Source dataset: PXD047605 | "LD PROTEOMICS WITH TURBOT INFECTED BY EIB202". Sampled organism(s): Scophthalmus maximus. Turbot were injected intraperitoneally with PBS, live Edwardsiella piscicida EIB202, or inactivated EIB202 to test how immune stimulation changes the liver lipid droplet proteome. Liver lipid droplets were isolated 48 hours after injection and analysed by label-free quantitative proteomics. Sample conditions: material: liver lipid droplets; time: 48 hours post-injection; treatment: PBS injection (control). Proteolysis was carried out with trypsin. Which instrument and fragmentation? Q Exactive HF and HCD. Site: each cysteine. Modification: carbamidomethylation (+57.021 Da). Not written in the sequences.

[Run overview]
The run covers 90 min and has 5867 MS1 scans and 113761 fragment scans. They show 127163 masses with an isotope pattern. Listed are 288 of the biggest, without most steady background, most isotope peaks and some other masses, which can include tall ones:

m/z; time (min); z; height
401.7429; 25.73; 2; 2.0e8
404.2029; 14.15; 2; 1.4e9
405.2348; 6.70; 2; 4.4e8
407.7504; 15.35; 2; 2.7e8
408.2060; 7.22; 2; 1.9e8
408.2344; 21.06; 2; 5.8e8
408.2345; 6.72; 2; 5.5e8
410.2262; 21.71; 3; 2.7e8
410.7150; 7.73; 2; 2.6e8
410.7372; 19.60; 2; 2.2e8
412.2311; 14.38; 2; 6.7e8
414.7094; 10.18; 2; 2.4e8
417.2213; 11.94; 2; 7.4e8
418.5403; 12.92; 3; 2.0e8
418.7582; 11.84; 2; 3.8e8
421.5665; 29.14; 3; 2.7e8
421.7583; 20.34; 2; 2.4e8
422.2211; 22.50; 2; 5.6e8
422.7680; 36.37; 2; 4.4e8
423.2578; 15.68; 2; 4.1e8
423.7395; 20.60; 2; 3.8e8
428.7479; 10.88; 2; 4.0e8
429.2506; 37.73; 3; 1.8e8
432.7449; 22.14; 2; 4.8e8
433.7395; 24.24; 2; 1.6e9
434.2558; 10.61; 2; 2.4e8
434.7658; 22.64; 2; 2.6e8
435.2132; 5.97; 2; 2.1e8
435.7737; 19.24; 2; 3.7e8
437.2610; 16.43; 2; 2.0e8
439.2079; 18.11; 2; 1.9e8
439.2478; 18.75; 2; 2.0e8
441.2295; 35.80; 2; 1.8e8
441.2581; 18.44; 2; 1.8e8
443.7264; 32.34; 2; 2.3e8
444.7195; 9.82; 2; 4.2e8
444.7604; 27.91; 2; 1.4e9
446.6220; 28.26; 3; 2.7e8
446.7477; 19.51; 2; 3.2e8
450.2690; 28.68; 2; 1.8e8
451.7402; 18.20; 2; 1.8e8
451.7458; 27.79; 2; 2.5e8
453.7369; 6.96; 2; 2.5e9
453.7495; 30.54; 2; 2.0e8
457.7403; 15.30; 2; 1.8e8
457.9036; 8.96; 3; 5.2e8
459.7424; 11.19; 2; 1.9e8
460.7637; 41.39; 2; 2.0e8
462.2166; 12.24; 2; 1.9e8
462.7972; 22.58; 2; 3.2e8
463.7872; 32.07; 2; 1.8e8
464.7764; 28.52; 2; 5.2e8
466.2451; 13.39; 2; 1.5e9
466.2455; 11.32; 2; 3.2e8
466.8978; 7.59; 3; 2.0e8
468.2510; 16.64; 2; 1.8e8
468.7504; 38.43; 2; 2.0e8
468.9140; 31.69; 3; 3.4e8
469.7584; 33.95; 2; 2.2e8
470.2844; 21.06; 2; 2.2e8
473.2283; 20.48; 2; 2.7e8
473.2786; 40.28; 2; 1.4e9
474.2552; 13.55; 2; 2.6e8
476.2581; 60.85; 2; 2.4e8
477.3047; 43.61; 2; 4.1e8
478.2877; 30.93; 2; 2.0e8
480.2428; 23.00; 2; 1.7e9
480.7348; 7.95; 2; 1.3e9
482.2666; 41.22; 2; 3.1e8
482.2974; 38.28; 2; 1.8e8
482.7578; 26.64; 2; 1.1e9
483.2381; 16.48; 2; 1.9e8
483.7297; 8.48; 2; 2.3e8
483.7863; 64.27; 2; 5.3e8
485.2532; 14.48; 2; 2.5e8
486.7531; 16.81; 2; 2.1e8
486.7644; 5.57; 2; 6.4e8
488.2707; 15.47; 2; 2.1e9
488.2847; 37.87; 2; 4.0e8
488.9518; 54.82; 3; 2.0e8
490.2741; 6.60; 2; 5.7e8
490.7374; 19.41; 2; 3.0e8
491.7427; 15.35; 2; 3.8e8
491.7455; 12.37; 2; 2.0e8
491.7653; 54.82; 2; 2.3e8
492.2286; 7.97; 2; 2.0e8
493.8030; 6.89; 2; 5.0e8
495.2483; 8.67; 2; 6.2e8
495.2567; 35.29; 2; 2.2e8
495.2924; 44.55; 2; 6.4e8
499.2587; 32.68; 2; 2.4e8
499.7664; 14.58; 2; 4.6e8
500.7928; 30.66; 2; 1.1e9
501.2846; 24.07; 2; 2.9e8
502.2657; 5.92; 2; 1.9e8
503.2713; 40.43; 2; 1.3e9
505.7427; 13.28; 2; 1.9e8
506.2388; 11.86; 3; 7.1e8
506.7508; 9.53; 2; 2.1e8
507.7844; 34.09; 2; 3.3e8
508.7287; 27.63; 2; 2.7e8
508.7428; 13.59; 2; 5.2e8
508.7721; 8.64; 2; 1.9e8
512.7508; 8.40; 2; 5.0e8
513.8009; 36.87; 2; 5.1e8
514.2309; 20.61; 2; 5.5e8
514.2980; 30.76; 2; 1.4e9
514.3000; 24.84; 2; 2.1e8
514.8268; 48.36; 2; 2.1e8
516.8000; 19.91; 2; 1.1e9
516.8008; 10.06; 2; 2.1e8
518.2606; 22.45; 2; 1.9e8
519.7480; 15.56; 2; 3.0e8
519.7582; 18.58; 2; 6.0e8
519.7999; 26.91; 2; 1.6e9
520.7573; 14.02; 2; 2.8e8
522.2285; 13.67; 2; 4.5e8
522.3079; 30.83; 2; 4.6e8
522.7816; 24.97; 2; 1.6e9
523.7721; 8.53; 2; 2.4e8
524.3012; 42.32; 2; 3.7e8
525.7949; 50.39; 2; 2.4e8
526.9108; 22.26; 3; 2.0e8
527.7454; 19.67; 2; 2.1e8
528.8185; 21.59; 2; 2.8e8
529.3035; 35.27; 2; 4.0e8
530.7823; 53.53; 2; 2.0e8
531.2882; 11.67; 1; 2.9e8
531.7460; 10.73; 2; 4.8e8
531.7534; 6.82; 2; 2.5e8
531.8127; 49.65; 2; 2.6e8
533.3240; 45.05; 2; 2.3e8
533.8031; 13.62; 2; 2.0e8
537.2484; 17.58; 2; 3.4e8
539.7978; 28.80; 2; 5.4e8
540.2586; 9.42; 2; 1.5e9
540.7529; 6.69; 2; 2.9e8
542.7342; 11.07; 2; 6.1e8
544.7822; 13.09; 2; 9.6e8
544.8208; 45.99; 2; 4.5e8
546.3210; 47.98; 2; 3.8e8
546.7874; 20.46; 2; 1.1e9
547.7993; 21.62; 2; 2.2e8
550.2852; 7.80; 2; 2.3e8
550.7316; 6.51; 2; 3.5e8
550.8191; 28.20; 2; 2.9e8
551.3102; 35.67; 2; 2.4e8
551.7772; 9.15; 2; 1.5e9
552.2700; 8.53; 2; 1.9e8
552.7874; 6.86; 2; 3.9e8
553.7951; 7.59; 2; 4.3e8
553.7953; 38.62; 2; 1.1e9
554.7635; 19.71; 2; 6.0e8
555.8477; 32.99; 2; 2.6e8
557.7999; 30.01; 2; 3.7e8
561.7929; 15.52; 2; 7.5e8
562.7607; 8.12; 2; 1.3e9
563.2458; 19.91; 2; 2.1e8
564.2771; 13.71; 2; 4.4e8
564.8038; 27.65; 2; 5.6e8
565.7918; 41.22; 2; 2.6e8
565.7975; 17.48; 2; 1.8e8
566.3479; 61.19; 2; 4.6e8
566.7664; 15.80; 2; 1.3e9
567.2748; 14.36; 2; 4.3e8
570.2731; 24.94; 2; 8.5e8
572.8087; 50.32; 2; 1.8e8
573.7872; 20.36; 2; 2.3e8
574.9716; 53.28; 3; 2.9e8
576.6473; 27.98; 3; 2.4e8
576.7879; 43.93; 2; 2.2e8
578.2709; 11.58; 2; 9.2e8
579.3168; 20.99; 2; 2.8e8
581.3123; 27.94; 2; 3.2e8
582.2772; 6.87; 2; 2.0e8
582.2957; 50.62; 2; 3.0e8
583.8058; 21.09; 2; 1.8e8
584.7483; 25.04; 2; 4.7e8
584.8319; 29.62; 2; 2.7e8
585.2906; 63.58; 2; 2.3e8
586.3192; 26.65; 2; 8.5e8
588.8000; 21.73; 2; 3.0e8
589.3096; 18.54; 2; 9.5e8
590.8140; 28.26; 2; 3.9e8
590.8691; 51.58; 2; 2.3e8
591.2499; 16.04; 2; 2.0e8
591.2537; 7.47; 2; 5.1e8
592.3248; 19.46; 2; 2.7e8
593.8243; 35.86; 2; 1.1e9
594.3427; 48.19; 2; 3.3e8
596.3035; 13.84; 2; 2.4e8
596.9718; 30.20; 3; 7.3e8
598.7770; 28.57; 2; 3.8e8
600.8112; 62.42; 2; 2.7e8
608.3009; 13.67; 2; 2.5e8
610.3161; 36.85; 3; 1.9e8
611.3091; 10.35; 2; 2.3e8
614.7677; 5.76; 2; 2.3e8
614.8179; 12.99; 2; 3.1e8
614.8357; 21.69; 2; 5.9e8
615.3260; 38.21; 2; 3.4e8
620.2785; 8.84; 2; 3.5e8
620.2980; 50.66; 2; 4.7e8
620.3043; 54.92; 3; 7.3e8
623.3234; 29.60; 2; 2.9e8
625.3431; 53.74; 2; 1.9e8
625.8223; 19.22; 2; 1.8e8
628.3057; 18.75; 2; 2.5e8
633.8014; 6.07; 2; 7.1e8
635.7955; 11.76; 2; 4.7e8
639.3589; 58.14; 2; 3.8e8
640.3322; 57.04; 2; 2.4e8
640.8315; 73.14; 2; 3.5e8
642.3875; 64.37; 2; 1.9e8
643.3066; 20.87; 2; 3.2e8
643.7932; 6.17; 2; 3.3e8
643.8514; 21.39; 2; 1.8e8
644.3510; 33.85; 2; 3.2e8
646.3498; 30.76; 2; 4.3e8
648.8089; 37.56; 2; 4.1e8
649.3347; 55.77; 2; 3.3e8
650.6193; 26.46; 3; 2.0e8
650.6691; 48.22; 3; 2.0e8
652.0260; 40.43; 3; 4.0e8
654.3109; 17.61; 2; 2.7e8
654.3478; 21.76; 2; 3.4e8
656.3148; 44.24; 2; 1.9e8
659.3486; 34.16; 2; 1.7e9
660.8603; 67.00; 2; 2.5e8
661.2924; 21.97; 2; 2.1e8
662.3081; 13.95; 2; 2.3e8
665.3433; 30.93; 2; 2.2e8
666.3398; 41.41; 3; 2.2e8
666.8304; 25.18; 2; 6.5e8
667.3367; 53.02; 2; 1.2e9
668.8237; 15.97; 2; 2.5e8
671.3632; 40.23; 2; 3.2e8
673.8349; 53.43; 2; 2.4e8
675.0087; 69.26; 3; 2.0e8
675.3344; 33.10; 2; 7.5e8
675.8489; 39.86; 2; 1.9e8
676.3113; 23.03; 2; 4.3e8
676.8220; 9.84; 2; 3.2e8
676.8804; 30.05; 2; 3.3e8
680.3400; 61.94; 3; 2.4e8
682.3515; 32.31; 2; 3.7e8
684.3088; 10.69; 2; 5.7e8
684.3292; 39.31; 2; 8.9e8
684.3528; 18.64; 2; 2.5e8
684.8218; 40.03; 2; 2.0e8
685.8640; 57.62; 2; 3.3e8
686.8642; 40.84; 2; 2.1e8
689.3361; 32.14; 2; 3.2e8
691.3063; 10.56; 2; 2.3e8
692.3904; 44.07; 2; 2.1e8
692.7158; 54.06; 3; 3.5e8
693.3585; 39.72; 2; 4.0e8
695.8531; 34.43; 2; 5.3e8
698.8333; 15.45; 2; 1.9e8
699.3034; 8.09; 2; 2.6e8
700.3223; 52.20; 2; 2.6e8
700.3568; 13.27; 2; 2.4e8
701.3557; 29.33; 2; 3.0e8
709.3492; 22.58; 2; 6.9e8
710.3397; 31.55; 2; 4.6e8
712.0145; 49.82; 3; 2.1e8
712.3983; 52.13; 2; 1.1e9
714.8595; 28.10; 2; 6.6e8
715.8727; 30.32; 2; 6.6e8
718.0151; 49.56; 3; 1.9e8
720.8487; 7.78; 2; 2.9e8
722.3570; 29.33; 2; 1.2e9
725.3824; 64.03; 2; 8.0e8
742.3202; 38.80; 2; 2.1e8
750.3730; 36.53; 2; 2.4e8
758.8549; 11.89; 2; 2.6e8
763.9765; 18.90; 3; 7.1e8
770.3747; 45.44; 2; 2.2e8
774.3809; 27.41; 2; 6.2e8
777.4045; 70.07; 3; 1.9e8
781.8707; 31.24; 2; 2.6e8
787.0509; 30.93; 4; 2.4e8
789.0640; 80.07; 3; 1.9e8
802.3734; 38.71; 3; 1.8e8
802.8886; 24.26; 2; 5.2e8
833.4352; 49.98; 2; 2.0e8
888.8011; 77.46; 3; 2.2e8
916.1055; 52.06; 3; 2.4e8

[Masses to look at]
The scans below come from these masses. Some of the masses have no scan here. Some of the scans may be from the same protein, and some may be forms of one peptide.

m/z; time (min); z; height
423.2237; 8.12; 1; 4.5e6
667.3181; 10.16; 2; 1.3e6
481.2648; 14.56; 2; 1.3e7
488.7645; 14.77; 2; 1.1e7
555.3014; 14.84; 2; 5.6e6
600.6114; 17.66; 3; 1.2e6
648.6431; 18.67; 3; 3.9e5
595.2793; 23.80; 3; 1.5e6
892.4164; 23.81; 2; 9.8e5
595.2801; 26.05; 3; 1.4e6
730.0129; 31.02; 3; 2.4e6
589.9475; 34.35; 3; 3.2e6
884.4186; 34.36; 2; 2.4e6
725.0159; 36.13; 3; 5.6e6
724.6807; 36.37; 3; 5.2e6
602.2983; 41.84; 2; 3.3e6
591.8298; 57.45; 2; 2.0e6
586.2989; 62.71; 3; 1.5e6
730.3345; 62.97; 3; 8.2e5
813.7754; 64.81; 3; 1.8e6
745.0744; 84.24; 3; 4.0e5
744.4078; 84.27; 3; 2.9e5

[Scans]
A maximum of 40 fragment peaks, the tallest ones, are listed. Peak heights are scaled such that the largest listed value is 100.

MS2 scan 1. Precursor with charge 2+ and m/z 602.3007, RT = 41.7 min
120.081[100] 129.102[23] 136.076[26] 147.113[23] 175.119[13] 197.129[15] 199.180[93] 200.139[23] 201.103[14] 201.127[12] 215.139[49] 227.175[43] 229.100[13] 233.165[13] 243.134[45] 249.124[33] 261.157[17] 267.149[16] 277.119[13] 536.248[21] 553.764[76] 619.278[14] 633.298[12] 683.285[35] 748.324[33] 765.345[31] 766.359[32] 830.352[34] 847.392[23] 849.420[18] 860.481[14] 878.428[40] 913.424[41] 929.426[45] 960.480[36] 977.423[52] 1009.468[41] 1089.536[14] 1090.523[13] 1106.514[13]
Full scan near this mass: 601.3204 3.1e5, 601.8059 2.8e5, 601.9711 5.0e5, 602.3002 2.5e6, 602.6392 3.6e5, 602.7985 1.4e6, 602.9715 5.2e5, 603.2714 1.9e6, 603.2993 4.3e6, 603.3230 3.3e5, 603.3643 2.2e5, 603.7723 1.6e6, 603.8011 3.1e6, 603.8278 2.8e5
Fragment annotation: 147.113 [y1+], 261.157 [y2+], 536.248 [y5+], 683.285 [y6+], 830.352 [y7+], 977.423 [y8+], 227.175 [b2+], 129.102 [y1-H2O+], 766.359 [y7-CH4SO+], 913.424 [y8-CH4SO+], 199.180 [a2+], 120.081 [F immonium]
Peptide call: LIFFM[Oxidation]GAM[Oxidation]NK (prob. 95%)
Probable co-eluting peptide: IELVDWEGNK/2 at m/z 601.80, with 243.134 [b2+], 633.298 [y5+], 748.324 [y6+], 847.392 [y7+], 960.480 [y8+]

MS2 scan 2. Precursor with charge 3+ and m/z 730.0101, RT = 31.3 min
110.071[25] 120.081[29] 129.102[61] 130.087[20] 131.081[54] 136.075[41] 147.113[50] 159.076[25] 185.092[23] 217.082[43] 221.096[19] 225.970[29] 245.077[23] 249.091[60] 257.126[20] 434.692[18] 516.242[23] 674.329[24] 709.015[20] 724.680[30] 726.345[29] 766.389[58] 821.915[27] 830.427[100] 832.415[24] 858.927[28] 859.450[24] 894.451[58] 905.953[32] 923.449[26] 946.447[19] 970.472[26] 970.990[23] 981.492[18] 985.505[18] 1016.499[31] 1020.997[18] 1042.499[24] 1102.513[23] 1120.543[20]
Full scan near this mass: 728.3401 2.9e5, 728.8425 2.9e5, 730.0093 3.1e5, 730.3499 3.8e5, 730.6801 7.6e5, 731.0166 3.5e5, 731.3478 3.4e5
Fragment annotation: 147.113 [y1+], 830.427 [y7+], 1042.499 [y9+], 726.345 [y13++], 832.415 [y15++], 905.953 [y16++], 970.472 [y17++], 1020.997 [y18++], 249.091 [b2+], 129.102 [y1-H2O+], 130.087 [y1-NH3+], 185.092 [b2-CH4SO+], 221.096 [a2+], 110.071 [H immonium], 120.081 [F immonium]
Peptide call: M[Oxidation]TEFLVTHGNPDPSEELQK (prob. 90%)

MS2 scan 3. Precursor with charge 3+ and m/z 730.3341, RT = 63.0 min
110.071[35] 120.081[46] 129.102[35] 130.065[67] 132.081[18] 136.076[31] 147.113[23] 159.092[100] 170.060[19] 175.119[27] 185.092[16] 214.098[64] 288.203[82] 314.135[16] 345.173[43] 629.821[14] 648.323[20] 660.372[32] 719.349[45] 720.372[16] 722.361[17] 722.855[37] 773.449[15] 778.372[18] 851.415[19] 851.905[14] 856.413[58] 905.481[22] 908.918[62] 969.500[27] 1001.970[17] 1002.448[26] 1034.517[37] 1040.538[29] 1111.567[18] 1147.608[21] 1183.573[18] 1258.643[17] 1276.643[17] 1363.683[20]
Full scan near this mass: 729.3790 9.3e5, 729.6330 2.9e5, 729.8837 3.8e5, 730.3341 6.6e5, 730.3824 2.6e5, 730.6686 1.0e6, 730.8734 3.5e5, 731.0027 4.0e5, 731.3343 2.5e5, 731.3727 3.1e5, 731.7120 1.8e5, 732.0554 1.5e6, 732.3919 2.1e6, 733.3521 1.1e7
Fragment annotation: 175.119 [y1+], 288.203 [y2+], 648.323 [y5+], 719.349 [y6+], 856.413 [y7+], 969.500 [y8+], 1040.538 [y9+], 1111.567 [y10+], 1258.643 [y11+], 629.821 [y11++], 722.855 [y13++], 851.415 [y15++], 908.918 [y16++], 1001.970 [y17++], 778.372 [y14-NH3++], 345.173 [a2+], 110.071 [H immonium], 120.081 [F immonium], 159.092 [W immonium]
Peptide call: WWDEQGEFAALHAMNDLR (prob. 99%)
Probable co-eluting peptide: PSELENAMESLIK/2 at m/z 730.87, with 147.113 [y1+], 185.092 [b2+], 314.135 [b3+], 905.481 [y8+], 1034.517 [y9+], 1147.608 [y10+], 1276.643 [y11+], 1363.683 [y12+]

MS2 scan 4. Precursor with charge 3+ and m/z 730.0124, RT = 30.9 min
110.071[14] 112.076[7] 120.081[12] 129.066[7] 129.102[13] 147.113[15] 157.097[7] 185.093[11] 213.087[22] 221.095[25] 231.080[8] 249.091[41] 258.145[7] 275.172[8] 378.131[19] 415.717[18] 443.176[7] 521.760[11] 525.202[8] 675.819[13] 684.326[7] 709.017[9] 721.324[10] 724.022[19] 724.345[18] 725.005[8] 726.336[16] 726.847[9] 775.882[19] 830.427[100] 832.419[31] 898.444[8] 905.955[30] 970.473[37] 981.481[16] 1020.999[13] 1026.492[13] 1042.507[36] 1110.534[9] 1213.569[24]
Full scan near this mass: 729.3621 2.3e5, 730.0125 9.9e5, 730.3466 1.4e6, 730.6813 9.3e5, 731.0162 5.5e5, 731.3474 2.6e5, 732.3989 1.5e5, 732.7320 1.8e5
The same precursor as scan 2 and at about the same time. The peaks in common include scan 2's y1+, y7+, y9+, y13++, y15++, y16++, y17++ and y18++.
Fragment annotation: 147.113 [y1+], 275.172 [y2+], 830.427 [y7+], 415.717 [y7++], 1042.507 [y9+], 521.760 [y9++], 1213.569 [y11+], 675.819 [y12++], 726.336 [y13++], 775.882 [y14++], 832.419 [y15++], 905.955 [y16++], 970.473 [y17++], 1020.999 [y18++], 249.091 [b2+], 378.131 [b3+], 525.202 [b4+], 129.102 [y1-H2O+], 258.145 [y2-NH3+], 185.093 [b2-CH4SO+], 231.080 [b2-H2O+], 221.095 [a2+], 724.345 [prec-NH3+++], 213.087 [internal-PD], 443.176 [internal-PSEE], 684.326 [internal-PSEELQ], 110.071 [H immonium], 120.081 [F immonium]
Peptide call: M[Oxidation]TEFLVTHGNPDPSEELQK (prob. 99%)

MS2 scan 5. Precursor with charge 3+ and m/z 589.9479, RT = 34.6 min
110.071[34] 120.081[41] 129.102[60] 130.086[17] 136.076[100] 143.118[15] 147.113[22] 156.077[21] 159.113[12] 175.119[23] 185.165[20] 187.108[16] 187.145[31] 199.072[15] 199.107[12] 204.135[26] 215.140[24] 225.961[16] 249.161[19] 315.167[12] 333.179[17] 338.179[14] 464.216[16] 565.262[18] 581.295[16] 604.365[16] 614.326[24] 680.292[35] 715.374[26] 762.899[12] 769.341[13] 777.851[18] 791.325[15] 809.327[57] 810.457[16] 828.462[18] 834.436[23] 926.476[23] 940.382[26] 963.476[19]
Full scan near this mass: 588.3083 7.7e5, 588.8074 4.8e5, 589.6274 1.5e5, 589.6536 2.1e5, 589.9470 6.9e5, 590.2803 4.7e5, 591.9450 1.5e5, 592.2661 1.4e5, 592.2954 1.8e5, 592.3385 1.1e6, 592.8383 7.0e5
Fragment annotation: 147.113 [y1+], 204.135 [y2+], 333.179 [y3+], 464.216 [y4+], 565.262 [y5+], 680.292 [y6+], 809.327 [y7+], 940.382 [y8+], 614.326 [b5+], 715.374 [b6+], 828.462 [b7+], 129.102 [y1-H2O+], 130.086 [y1-NH3+], 187.108 [y2-NH3+], 315.167 [y3-H2O+], 791.325 [y7-H2O+], 810.457 [b7-H2O+], 249.161 [a2+], 187.145 [internal-IT-CO], 215.140 [internal-IT], 110.071 [H immonium], 136.076 [Y immonium]
Peptide call: YITHVTLMEDTMEGK (prob. 99%)

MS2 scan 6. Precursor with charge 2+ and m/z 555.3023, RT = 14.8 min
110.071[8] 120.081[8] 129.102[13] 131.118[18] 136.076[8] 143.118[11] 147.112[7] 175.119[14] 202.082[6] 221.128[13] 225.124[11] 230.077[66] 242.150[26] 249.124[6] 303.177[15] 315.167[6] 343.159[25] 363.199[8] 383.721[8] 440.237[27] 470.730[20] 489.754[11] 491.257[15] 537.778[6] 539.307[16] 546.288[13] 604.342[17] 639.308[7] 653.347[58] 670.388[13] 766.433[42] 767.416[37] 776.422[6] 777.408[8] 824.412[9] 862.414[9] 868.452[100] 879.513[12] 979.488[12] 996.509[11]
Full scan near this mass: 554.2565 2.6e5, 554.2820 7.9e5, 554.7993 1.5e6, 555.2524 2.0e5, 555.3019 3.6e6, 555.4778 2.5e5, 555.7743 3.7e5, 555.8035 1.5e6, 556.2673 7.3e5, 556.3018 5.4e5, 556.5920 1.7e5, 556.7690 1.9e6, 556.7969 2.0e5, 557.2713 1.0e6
Fragment annotation: 175.119 [y1+], 303.177 [y3+], 440.237 [y4+], 539.307 [y5+], 653.347 [y6+], 766.433 [y7+], 383.721 [y7++], 879.513 [y8+], 230.077 [b2+], 343.159 [b3+], 202.082 [a2+], 315.167 [a3+], 546.288 [prec-NH3++], 110.071 [H immonium]
Peptide call: DNLLNVHGAR isolated at M+1 (prob. 90%) or IQTYLQSTR (prob. 5%)
Another sequence also explains some of the peaks.

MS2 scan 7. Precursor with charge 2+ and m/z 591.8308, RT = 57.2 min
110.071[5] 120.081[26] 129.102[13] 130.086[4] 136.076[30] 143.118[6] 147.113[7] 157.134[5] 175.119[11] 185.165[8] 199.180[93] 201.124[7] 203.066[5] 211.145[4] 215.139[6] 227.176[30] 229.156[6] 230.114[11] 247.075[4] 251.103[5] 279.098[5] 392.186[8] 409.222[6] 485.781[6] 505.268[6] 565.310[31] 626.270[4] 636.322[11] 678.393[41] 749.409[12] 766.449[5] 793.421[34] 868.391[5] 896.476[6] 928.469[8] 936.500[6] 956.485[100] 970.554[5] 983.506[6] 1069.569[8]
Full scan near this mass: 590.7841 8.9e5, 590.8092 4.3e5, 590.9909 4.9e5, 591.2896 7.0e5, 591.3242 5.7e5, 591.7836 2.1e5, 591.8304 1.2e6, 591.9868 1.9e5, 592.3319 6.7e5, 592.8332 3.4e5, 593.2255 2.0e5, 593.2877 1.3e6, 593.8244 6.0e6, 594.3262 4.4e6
Fragment annotation: 175.119 [y1+], 409.222 [y3+], 565.310 [y5+], 678.393 [y6+], 793.421 [y7+], 956.485 [y8+], 1069.569 [y9+], 227.176 [b2+], 505.268 [b4+], 199.180 [a2+], 251.103 [internal-YD-CO], 279.098 [internal-YD], 120.081 [F immonium], 136.076 [Y immonium]
Peptide call: LIYDLGVSFR (prob. 99%)

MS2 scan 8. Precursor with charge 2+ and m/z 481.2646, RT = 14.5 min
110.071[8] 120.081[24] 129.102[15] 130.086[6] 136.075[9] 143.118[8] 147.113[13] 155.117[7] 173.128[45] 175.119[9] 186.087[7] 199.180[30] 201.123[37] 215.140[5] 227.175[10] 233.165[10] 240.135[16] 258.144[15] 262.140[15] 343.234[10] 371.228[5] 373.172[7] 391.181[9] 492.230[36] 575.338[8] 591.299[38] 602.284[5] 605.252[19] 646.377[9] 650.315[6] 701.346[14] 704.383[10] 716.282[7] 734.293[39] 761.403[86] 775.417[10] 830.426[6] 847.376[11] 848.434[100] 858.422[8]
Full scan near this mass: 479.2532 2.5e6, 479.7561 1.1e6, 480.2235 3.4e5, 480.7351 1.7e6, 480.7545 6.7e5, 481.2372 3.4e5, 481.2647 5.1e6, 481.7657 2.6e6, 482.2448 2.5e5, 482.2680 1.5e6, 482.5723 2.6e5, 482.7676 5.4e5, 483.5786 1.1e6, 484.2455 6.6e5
Fragment annotation: 147.113 [y1+], 262.140 [y2+], 391.181 [y3+], 492.230 [y4+], 591.299 [y5+], 704.383 [y6+], 761.403 [y7+], 848.434 [y8+], 201.123 [b2+], 258.144 [b3+], 371.228 [b4+], 129.102 [y1-H2O+], 130.086 [y1-NH3+], 373.172 [y3-H2O+], 830.426 [y8-H2O+], 240.135 [b3-H2O+], 173.128 [a2+], 343.234 [a4+]
Peptide call: LSGLVTEDK (prob. 99%)

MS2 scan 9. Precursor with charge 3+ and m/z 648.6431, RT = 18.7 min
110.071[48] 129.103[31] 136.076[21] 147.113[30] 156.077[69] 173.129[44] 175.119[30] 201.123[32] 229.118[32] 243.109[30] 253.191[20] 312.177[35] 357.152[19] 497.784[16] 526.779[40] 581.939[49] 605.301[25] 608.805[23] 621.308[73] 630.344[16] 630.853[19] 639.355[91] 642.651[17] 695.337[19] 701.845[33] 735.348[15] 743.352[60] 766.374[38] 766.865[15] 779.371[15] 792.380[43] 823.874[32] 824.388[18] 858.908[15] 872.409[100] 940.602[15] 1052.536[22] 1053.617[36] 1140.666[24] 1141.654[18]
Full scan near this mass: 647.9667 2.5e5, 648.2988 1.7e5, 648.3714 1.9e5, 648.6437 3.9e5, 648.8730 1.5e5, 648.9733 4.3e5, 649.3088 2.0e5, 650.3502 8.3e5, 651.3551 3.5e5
Fragment annotation: 175.119 [y1+], 312.177 [y2+], 621.308 [y5+], 735.348 [y6+], 792.380 [y7+], 779.371 [y14++], 229.118 [b2+], 201.123 [a2+], 110.071 [H immonium], 136.076 [Y immonium]
Peptide call: IDSAATSTYEIGNPPDHR (prob. 90%)

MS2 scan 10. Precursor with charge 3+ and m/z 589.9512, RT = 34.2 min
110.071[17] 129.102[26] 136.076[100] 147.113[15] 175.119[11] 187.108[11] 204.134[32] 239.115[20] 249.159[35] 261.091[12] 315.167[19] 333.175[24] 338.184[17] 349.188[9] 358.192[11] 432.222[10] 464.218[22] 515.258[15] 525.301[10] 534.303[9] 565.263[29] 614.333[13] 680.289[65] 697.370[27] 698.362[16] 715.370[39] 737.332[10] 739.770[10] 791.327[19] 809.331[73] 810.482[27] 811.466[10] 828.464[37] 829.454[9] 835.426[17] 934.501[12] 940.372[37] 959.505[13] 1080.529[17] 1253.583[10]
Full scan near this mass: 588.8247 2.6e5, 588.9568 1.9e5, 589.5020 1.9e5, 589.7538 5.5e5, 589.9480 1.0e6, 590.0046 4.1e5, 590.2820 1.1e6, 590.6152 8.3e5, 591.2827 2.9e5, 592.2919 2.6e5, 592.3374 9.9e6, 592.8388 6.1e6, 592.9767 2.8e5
Same precursor as scan 5 and at about the same time. The peaks in common include scan 5's y1+, y2+, y3+, y4+, y5+, y6+, y7+ and y8+.
Fragment annotation: 147.113 [y1+], 204.134 [y2+], 333.175 [y3+], 464.218 [y4+], 565.263 [y5+], 680.289 [y6+], 809.331 [y7+], 940.372 [y8+], 1253.583 [y11+], 515.258 [b4+], 614.333 [b5+], 715.370 [b6+], 358.192 [b6++], 828.464 [b7+], 959.505 [b8+], 129.102 [y1-H2O+], 187.108 [y2-NH3+], 315.167 [y3-H2O+], 791.327 [y7-H2O+], 737.332 [y13-H2O++], 697.370 [b6-H2O+], 349.188 [b6-H2O++], 249.159 [a2+], 239.115 [internal-TH], 261.091 [internal-ME], 338.184 [internal-THV], 110.071 [H immonium], 136.076 [Y immonium]
Peptide call: YITHVTLMEDTMEGK (prob. 99%)

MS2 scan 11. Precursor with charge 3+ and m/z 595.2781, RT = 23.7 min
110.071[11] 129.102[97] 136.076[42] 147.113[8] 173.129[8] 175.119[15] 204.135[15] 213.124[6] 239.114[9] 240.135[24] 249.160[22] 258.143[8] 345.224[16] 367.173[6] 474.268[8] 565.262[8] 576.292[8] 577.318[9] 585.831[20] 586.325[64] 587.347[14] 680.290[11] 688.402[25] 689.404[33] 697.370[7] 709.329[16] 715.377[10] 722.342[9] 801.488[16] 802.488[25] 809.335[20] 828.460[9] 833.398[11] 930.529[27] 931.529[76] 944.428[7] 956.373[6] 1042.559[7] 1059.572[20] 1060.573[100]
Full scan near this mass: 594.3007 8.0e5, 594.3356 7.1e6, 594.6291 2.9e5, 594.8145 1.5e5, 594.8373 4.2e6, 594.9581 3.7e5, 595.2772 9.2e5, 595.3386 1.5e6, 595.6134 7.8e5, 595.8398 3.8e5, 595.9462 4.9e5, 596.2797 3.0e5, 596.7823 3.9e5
Against scan 10, this peptide measures about 15.98 Da heavier. Recurring here: that scan's b6+, b7+, y1+, y2+, y5+, y6+ and y7+. Shifted by that mass: that scan's y8+ to 956.373.
Fragment annotation: 147.113 [y1+], 204.135 [y2+], 565.262 [y5+], 680.290 [y6+], 809.335 [y7+], 956.373 [y8+], 715.377 [b6+], 828.460 [b7+], 129.102 [y1-H2O+], 697.370 [b6-H2O+], 249.160 [a2+], 110.071 [H immonium], 136.076 [Y immonium]
Peptide call: YITHVTLM[Oxidation]EDTMEGK (prob. 99%)
Probable co-eluting peptide: KEELTLEGIR/2 at m/z 594.34, with 175.119 [y1+], 258.143 [b2+], 345.224 [y3+], 474.268 [y4+], 688.402 [y6+], 801.488 [y7+], 930.529 [y8+], 1059.572 [y9+]

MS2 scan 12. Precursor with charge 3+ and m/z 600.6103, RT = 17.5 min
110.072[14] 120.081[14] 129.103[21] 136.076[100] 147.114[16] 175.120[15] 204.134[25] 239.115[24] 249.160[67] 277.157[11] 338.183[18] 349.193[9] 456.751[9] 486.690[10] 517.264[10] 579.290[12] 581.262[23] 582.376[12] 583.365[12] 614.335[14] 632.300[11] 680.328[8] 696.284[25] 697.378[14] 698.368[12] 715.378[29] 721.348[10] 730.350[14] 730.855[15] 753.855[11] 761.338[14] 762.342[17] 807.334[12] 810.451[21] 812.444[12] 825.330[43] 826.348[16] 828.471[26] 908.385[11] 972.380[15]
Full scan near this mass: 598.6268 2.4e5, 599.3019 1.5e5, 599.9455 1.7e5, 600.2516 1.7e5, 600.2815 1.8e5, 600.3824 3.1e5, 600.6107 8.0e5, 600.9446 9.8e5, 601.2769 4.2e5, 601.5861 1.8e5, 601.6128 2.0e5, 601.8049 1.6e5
Relative to scan 11, the neutral mass is about 16.00 Da heavier. Shared peaks include that scan's b6+, b7+, y1+ and y2+. Moved by the same mass: scan 11's y5+ to 581.262, y6+ to 696.284, y7+ to 825.330, y8+ to 972.380.
Fragment annotation: 147.114 [y1+], 204.134 [y2+], 581.262 [y5+], 696.284 [y6+], 825.330 [y7+], 972.380 [y8+], 486.690 [y8++], 762.342 [y13++], 277.157 [b2+], 614.335 [b5+], 715.378 [b6+], 828.471 [b7+], 129.103 [y1-H2O+], 517.264 [y5-CH4SO+], 761.338 [y7-CH4SO+], 807.334 [y7-H2O+], 730.350 [y13-CH4SO++], 697.378 [b6-H2O+], 349.193 [b6-H2O++], 810.451 [b7-H2O+], 249.160 [a2+], 239.115 [internal-TH], 338.183 [internal-THV], 110.072 [H immonium], 136.076 [Y immonium], 730.855 [y13-CH4SO++ isotope]
Peptide call: YITHVTLM[Oxidation]EDTM[Oxidation]EGK (prob. 99%)

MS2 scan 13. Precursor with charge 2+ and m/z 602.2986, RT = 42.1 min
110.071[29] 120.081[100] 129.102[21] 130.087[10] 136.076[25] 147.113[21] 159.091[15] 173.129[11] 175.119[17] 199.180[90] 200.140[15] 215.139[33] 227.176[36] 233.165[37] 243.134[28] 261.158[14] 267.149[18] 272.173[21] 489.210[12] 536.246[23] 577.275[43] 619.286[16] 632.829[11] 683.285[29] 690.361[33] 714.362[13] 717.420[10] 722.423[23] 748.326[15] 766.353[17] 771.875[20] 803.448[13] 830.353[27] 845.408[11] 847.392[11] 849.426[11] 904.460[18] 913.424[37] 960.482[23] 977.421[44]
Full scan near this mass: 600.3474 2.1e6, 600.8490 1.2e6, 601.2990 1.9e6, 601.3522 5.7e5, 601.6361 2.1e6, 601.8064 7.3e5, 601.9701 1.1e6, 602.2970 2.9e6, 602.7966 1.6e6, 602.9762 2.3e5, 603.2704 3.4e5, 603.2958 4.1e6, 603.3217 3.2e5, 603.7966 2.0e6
Same precursor as scan 1 and at about the same time. Recurring here: that scan's b2+, y1+, y2+, y5+, y6+, y7+ and y8+.
Fragment annotation: 147.113 [y1+], 261.158 [y2+], 536.246 [y5+], 683.285 [y6+], 830.353 [y7+], 977.421 [y8+], 489.210 [y8++], 227.176 [b2+], 129.102 [y1-H2O+], 130.087 [y1-NH3+], 619.286 [y6-CH4SO+], 766.353 [y7-CH4SO+], 913.424 [y8-CH4SO+], 199.180 [a2+], 120.081 [F immonium]
Peptide call: LIFFM[Oxidation]GAM[Oxidation]NK (prob. 95%)

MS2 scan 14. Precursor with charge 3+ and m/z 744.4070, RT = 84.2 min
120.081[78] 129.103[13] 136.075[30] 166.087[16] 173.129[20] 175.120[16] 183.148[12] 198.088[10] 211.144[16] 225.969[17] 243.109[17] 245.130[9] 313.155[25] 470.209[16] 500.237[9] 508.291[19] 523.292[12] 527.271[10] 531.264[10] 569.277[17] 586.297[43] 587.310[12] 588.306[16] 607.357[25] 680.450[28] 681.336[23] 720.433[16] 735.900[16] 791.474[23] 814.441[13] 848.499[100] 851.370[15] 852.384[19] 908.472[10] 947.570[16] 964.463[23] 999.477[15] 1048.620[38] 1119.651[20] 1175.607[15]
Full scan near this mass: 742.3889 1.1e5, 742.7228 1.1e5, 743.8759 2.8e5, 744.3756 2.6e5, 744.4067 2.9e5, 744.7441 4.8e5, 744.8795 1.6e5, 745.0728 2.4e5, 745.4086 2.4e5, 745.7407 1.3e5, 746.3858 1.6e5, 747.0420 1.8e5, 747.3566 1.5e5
Fragment annotation: 175.120 [y1+], 508.291 [y4+], 607.357 [y5+], 720.433 [y6+], 791.474 [y7+], 848.499 [y8+], 947.570 [y9+], 1048.620 [y10+], 1119.651 [y11+], 243.109 [b2+], 586.297 [b5+], 999.477 [b9+], 814.441 [y16-H2O++], 470.209 [b4-NH3+], 569.277 [b5-NH3+], 245.130 [internal-PF], 120.081 [F immonium], 136.075 [Y immonium]
Peptide call: QNPFVPVGCLATVGALVYGLR (prob. 99%)

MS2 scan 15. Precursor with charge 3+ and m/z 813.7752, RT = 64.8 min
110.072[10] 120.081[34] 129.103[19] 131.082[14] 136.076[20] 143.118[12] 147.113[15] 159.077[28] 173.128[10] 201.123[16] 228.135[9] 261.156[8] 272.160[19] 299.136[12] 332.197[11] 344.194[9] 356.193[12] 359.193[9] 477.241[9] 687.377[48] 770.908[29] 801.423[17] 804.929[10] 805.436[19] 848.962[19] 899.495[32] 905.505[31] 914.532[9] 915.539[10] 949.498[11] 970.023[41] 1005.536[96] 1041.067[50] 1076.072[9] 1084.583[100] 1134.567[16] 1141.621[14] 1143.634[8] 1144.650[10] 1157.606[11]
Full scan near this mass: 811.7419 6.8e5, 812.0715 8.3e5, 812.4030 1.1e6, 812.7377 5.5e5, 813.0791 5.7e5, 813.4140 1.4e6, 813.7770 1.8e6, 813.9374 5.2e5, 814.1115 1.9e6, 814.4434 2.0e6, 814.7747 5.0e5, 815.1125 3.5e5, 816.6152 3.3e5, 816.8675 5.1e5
Fragment annotation: 477.241 [y4+], 687.377 [y6+], 344.194 [y6++], 801.423 [y7+], 1134.567 [y10+], 770.908 [y14++], 848.962 [y15++], 905.505 [y16++], 970.023 [y17++], 1005.536 [y18++], 1041.067 [y19++], 1084.583 [y20++], 159.077 [b2+], 272.160 [b3+], 359.193 [b4+], 899.495 [b9+], 1076.072 [y20-NH3++], 131.082 [a2+], 173.128 [internal-LS-CO], 201.123 [internal-LS], 120.081 [F immonium]
Peptide call: SALSAAELRPPVIEGFNPLSNTR (prob. 99%)

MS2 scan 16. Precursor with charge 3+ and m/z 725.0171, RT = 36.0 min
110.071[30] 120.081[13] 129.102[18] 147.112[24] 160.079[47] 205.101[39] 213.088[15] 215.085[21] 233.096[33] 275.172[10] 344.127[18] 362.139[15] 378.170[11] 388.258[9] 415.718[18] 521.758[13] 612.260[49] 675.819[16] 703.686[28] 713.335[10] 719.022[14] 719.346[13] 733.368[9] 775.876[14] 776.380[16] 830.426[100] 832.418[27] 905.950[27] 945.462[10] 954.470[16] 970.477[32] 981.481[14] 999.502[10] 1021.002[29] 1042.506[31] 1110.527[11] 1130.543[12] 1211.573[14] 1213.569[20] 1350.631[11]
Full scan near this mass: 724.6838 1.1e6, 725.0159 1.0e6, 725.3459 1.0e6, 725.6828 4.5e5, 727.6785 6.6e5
Fragment annotation: 147.112 [y1+], 275.172 [y2+], 388.258 [y3+], 733.368 [y6+], 830.426 [y7+], 415.718 [y7++], 945.462 [y8+], 1042.506 [y9+], 521.758 [y9++], 1213.569 [y11+], 1350.631 [y12+], 675.819 [y12++], 775.876 [y14++], 832.418 [y15++], 905.950 [y16++], 970.477 [y17++], 1021.002 [y18++], 233.096 [b2+], 362.139 [b3+], 1130.543 [b10+], 129.102 [y1-H2O+], 215.085 [b2-H2O+], 344.127 [b3-H2O+], 205.101 [a2+], 213.088 [internal-PD], 378.170 [internal-TEF], 110.071 [H immonium], 120.081 [F immonium], 776.380 [y14++ isotope]
Peptide call: MTEFLVTHGNPDPSEELQK isolated at M+1 (prob. 99%)

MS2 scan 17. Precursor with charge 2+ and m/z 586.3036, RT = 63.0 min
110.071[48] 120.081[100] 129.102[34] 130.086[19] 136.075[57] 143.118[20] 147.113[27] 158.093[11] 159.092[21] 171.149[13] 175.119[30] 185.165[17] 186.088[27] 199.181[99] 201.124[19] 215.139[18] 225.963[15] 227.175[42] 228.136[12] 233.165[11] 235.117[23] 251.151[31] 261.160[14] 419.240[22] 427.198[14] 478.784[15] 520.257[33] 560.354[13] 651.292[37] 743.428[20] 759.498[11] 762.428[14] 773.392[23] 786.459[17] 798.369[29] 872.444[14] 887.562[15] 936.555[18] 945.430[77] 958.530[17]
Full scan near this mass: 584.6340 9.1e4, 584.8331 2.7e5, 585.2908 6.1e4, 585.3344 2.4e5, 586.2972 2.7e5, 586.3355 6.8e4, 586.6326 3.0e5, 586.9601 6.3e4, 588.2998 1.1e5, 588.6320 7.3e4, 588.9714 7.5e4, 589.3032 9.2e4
Compared with scan 13, the neutral mass is about 31.99 Da lighter. The peaks in common include that scan's b2+, y1+ and y2+. Moved by the same mass: scan 13's y6+ to 651.292, y7+ to 798.369, y8+ to 945.430.
Fragment annotation: 147.113 [y1+], 261.160 [y2+], 520.257 [y5+], 651.292 [y6+], 798.369 [y7+], 945.430 [y8+], 227.175 [b2+], 129.102 [y1-H2O+], 130.086 [y1-NH3+], 199.181 [a2+], 120.081 [F immonium]
Peptide call: LIFFMGAMNK (prob. 95%)

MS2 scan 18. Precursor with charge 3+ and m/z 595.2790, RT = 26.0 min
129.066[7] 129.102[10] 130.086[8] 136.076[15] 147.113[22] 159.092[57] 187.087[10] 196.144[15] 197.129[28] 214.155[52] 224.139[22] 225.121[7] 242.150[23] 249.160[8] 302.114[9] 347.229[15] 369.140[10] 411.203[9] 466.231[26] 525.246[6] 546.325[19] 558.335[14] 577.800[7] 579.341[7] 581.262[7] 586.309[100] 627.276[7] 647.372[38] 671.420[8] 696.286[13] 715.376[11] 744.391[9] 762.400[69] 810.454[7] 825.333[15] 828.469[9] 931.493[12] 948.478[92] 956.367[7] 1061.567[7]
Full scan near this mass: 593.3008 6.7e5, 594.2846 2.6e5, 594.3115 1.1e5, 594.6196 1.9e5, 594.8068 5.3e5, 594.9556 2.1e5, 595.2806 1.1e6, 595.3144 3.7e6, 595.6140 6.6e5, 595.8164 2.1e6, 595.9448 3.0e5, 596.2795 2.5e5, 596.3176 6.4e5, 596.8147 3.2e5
Same precursor as scan 11, but 2 min later. A modification may sit on another residue here, which would move the fragments between the two sites. The peaks in common include scan 11's b6+, b7+, y1+ and y8+.
Fragment annotation: 147.113 [y1+], 581.262 [y5+], 696.286 [y6+], 825.333 [y7+], 956.367 [y8+], 715.376 [b6+], 828.469 [b7+], 129.102 [y1-H2O+], 130.086 [y1-NH3+], 810.454 [b7-H2O+], 249.160 [a2+], 136.076 [Y immonium]
Peptide call: YITHVTLMEDTM[Oxidation]EGK (prob. 90%)
Probable co-eluting peptide: QLWDTAQTVK/2 at m/z 595.31, with 242.150 [b2+], 347.229 [y3+], 546.325 [y5+], 647.372 [y6+], 762.400 [y7+], 948.478 [y8+], 1061.567 [y9+]

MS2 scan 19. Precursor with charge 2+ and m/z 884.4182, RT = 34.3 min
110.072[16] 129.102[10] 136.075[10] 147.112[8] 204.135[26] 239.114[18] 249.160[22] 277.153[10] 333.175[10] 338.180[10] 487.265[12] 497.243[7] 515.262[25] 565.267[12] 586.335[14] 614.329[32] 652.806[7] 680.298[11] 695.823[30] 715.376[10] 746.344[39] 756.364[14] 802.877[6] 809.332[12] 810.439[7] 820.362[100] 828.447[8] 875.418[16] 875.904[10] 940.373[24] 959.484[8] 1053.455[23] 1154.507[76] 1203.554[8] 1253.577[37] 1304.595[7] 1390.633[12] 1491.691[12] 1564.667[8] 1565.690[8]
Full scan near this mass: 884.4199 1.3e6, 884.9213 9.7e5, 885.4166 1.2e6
Same neutral mass as scan 5, at another charge and at about the same time. The peaks in common include scan 5's b7+, y1+, y2+, y3+, y5+, y6+, y7+ and y8+.
Fragment annotation: 147.112 [y1+], 204.135 [y2+], 333.175 [y3+], 565.267 [y5+], 680.298 [y6+], 809.332 [y7+], 940.373 [y8+], 1053.455 [y9+], 1154.507 [y10+], 1253.577 [y11+], 1390.633 [y12+], 695.823 [y12++], 1491.691 [y13+], 746.344 [y13++], 802.877 [y14++], 277.153 [b2+], 515.262 [b4+], 614.329 [b5+], 715.376 [b6+], 828.447 [b7+], 959.484 [b8+], 1203.554 [b10+], 1304.595 [b11+], 652.806 [b11++], 129.102 [y1-H2O+], 497.243 [b4-H2O+], 810.439 [b7-H2O+], 249.160 [a2+], 487.265 [a4+], 586.335 [a5+], 875.418 [prec-H2O++], 875.904 [prec-NH3++], 239.114 [internal-TH], 338.180 [internal-THV], 110.072 [H immonium], 136.075 [Y immonium]
Peptide call: YITHVTLMEDTMEGK (prob. 99%)

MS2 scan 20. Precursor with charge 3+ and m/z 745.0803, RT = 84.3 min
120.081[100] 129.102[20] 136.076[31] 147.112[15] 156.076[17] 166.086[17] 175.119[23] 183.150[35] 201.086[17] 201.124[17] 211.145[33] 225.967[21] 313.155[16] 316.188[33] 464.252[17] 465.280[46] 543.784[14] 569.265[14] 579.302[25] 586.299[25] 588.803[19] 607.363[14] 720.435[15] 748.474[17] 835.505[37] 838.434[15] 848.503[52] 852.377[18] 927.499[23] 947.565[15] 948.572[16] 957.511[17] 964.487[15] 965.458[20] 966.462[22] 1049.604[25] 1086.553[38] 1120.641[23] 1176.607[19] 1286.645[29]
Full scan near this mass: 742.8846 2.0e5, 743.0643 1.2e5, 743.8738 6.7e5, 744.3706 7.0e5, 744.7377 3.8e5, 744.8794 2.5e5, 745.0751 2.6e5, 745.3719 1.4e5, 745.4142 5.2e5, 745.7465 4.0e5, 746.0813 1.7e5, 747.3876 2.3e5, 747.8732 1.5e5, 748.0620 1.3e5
Fragment annotation: 175.119 [y1+], 607.363 [y5+], 720.435 [y6+], 848.503 [y8+], 947.565 [y9+], 586.299 [b5+], 569.265 [b5-NH3+], 120.081 [F immonium], 136.076 [Y immonium], 948.572 [y9+ isotope]
Peptide call: QNPFVPVGCLATVGALVYGLR isolated at M+2 (prob. 85%)

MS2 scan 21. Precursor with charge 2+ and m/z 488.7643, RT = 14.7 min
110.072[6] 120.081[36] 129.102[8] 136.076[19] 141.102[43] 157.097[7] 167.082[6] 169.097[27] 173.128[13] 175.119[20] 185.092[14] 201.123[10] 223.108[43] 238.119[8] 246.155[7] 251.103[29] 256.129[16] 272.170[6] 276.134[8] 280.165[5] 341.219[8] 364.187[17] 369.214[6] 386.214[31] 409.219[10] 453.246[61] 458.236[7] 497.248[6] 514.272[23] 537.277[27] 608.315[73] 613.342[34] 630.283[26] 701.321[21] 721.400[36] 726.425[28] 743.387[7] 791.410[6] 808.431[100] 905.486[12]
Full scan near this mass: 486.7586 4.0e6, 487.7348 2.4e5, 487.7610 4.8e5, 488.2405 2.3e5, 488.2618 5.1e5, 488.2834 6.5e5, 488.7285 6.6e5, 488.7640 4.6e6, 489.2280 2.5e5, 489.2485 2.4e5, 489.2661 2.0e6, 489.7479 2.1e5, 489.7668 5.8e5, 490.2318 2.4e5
Fragment annotation: 175.119 [y1+], 409.219 [y3+], 537.277 [y4+], 608.315 [y5+], 721.400 [y6+], 808.431 [y7+], 905.486 [y8+], 453.246 [y8++], 169.097 [b2+], 256.129 [b3+], 369.214 [b4+], 791.410 [y7-NH3+], 238.119 [b3-H2O+], 141.102 [a2+], 341.219 [a4+], 157.097 [internal-PS-CO], 167.082 [internal-PS-H2O], 173.128 [internal-SL-CO], 185.092 [internal-PS], 201.123 [internal-SL], 136.076 [Y immonium]
Peptide call: APSLAQAYR (prob. 99%)

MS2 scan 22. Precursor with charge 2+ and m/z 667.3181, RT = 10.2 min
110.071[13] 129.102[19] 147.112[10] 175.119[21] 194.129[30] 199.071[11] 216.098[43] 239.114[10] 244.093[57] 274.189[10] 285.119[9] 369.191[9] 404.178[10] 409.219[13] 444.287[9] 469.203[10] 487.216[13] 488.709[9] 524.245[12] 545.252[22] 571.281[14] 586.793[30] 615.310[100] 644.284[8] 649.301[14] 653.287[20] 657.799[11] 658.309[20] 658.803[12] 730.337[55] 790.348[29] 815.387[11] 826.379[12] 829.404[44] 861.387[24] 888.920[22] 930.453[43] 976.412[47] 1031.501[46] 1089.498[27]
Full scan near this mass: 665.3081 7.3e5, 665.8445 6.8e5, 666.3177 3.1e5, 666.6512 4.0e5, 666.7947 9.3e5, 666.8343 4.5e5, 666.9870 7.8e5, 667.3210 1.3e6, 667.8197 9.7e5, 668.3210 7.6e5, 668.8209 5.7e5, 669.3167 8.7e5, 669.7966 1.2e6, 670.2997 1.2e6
Fragment annotation: 175.119 [y1+], 274.189 [y2+], 615.310 [y5+], 730.337 [y6+], 829.404 [y7+], 930.453 [y8+], 1031.501 [y9+], 404.178 [b4+], 571.281 [y10-H2O++], 285.119 [b3-H2O+], 487.216 [b5-H2O+], 658.309 [prec-H2O++], 658.803 [prec-NH3++], 216.098 [internal-SQ]
Peptide call: SSQTTVDPDEVR (prob. 99%)

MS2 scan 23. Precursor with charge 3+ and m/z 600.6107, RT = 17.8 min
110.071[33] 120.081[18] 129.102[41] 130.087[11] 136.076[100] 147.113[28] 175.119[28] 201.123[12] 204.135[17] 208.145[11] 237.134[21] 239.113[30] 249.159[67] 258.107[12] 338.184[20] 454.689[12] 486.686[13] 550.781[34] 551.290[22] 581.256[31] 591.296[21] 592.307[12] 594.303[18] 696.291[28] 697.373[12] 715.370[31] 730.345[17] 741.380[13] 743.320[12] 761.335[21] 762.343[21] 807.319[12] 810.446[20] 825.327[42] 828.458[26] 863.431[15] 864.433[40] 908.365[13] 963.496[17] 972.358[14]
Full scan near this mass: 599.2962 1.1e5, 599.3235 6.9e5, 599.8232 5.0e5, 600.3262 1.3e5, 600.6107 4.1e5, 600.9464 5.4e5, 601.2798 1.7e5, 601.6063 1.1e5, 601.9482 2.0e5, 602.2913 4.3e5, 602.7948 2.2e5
The same precursor as scan 12 and at about the same time. Recurring here: that scan's y1+, y2+, y5+, y6+, y7+, y8+, y8++ and y13++.
Fragment annotation: 147.113 [y1+], 204.135 [y2+], 581.256 [y5+], 696.291 [y6+], 825.327 [y7+], 972.358 [y8+], 486.686 [y8++], 762.343 [y13++], 715.370 [b6+], 828.458 [b7+], 129.102 [y1-H2O+], 130.087 [y1-NH3+], 761.335 [y7-CH4SO+], 807.319 [y7-H2O+], 908.365 [y8-CH4SO+], 454.689 [y8-CH4SO++], 697.373 [b6-H2O+], 810.446 [b7-H2O+], 249.159 [a2+], 201.123 [internal-VT], 237.134 [internal-HV], 239.113 [internal-TH], 338.184 [internal-THV], 110.071 [H immonium], 136.076 [Y immonium]
Peptide call: YITHVTLM[Oxidation]EDTM[Oxidation]EGK (prob. 99%)

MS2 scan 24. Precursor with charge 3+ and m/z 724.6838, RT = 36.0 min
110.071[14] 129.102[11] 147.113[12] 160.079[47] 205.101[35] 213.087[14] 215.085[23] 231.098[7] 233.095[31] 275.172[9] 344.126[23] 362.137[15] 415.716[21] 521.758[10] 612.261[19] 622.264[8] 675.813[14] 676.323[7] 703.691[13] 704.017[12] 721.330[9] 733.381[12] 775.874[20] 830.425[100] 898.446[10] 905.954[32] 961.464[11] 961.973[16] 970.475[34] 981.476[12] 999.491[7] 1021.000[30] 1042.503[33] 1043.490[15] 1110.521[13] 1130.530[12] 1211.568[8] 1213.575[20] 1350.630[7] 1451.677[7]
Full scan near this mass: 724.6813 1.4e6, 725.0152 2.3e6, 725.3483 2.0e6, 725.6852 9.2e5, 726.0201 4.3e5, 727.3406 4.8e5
Against scan 2, this peptide measures about 15.98 Da lighter. Recurring here: scan 2's y1+, y7+, y9+, y16++, y17++ and y18++.
Fragment annotation: 147.113 [y1+], 275.172 [y2+], 830.425 [y7+], 415.716 [y7++], 1042.503 [y9+], 521.758 [y9++], 1213.575 [y11+], 1350.630 [y12+], 675.813 [y12++], 1451.677 [y13+], 775.874 [y14++], 905.954 [y16++], 970.475 [y17++], 1021.000 [y18++], 233.095 [b2+], 362.137 [b3+], 1130.530 [b10+], 129.102 [y1-H2O+], 961.464 [y17-H2O++], 215.085 [b2-H2O+], 344.126 [b3-H2O+], 205.101 [a2+], 213.087 [internal-PD], 231.098 [internal-TE], 110.071 [H immonium], 961.973 [y17-H2O++ isotope]
Peptide call: MTEFLVTHGNPDPSEELQK (prob. 99%)

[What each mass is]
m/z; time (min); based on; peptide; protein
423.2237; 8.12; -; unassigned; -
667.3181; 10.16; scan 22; SSQTTVDPDEVR; COQ3
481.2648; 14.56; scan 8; LSGLVTEDK; slc43a1b
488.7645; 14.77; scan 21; APSLAQAYR; slc43a1b
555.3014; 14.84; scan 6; DNLLNVHGAR isolated at M+1; COQ3
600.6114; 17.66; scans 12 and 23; YITHVTLM[Oxidation]EDTM[Oxidation]EGK; slc43a1b
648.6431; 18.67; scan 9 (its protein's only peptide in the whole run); IDSAATSTYEIGNPPDHR; Low molecular weight phosphotyrosine protein phosphatase (A0A6A4RNV8) (rests on one peptide)
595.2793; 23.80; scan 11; YITHVTLM[Oxidation]EDTMEGK; slc43a1b
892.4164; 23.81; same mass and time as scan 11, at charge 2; YITHVTLM[Oxidation]EDTMEGK; slc43a1b
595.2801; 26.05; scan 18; YITHVTLMEDTM[Oxidation]EGK; slc43a1b
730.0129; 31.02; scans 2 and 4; M[Oxidation]TEFLVTHGNPDPSEELQK; slc43a1b
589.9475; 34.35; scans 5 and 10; YITHVTLMEDTMEGK; slc43a1b
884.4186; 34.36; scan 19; YITHVTLMEDTMEGK; slc43a1b
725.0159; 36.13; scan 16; MTEFLVTHGNPDPSEELQK isolated at M+1; slc43a1b
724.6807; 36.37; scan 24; MTEFLVTHGNPDPSEELQK; slc43a1b
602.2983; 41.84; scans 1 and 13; LIFFM[Oxidation]GAM[Oxidation]NK; slc43a1b
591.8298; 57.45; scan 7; LIYDLGVSFR; slc43a1b
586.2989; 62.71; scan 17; LIFFMGAMNK; slc43a1b
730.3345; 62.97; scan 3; WWDEQGEFAALHAMNDLR; COQ3
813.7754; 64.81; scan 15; SALSAAELRPPVIEGFNPLSNTR; higd2a
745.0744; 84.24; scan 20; QNPFVPVGCLATVGALVYGLR isolated at M+2; higd2a
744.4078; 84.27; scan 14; QNPFVPVGCLATVGALVYGLR; higd2a

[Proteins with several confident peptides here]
- Scans 1, 2, 4, 5, 7, 8, 10, 11, 12, 13, 16, 17, 18, 19, 21, 23 and 24: 6 peptides of Putative large neutral amino acids transporter small subunit 3-like (slc43a1b, A0A2U9BQC3). These scans cover residues 2-10, 189-198, 238-246, 252-266 and 308-336 of its 569 residues.
- Scans 3, 6 and 22: 3 peptides of Ubiquinone biosynthesis O-methyltransferase, mitochondrial (COQ3, A0A2U9AZJ2). These scans cover residues 65-76, 85-102 and 108-117 of its 341 residues.
- Scans 14, 15 and 20: 2 peptides of HIG1 domain-containing protein (higd2a, A0A8D3A4B2). These scans cover residues 19-41 and 55-75 of its 116 residues.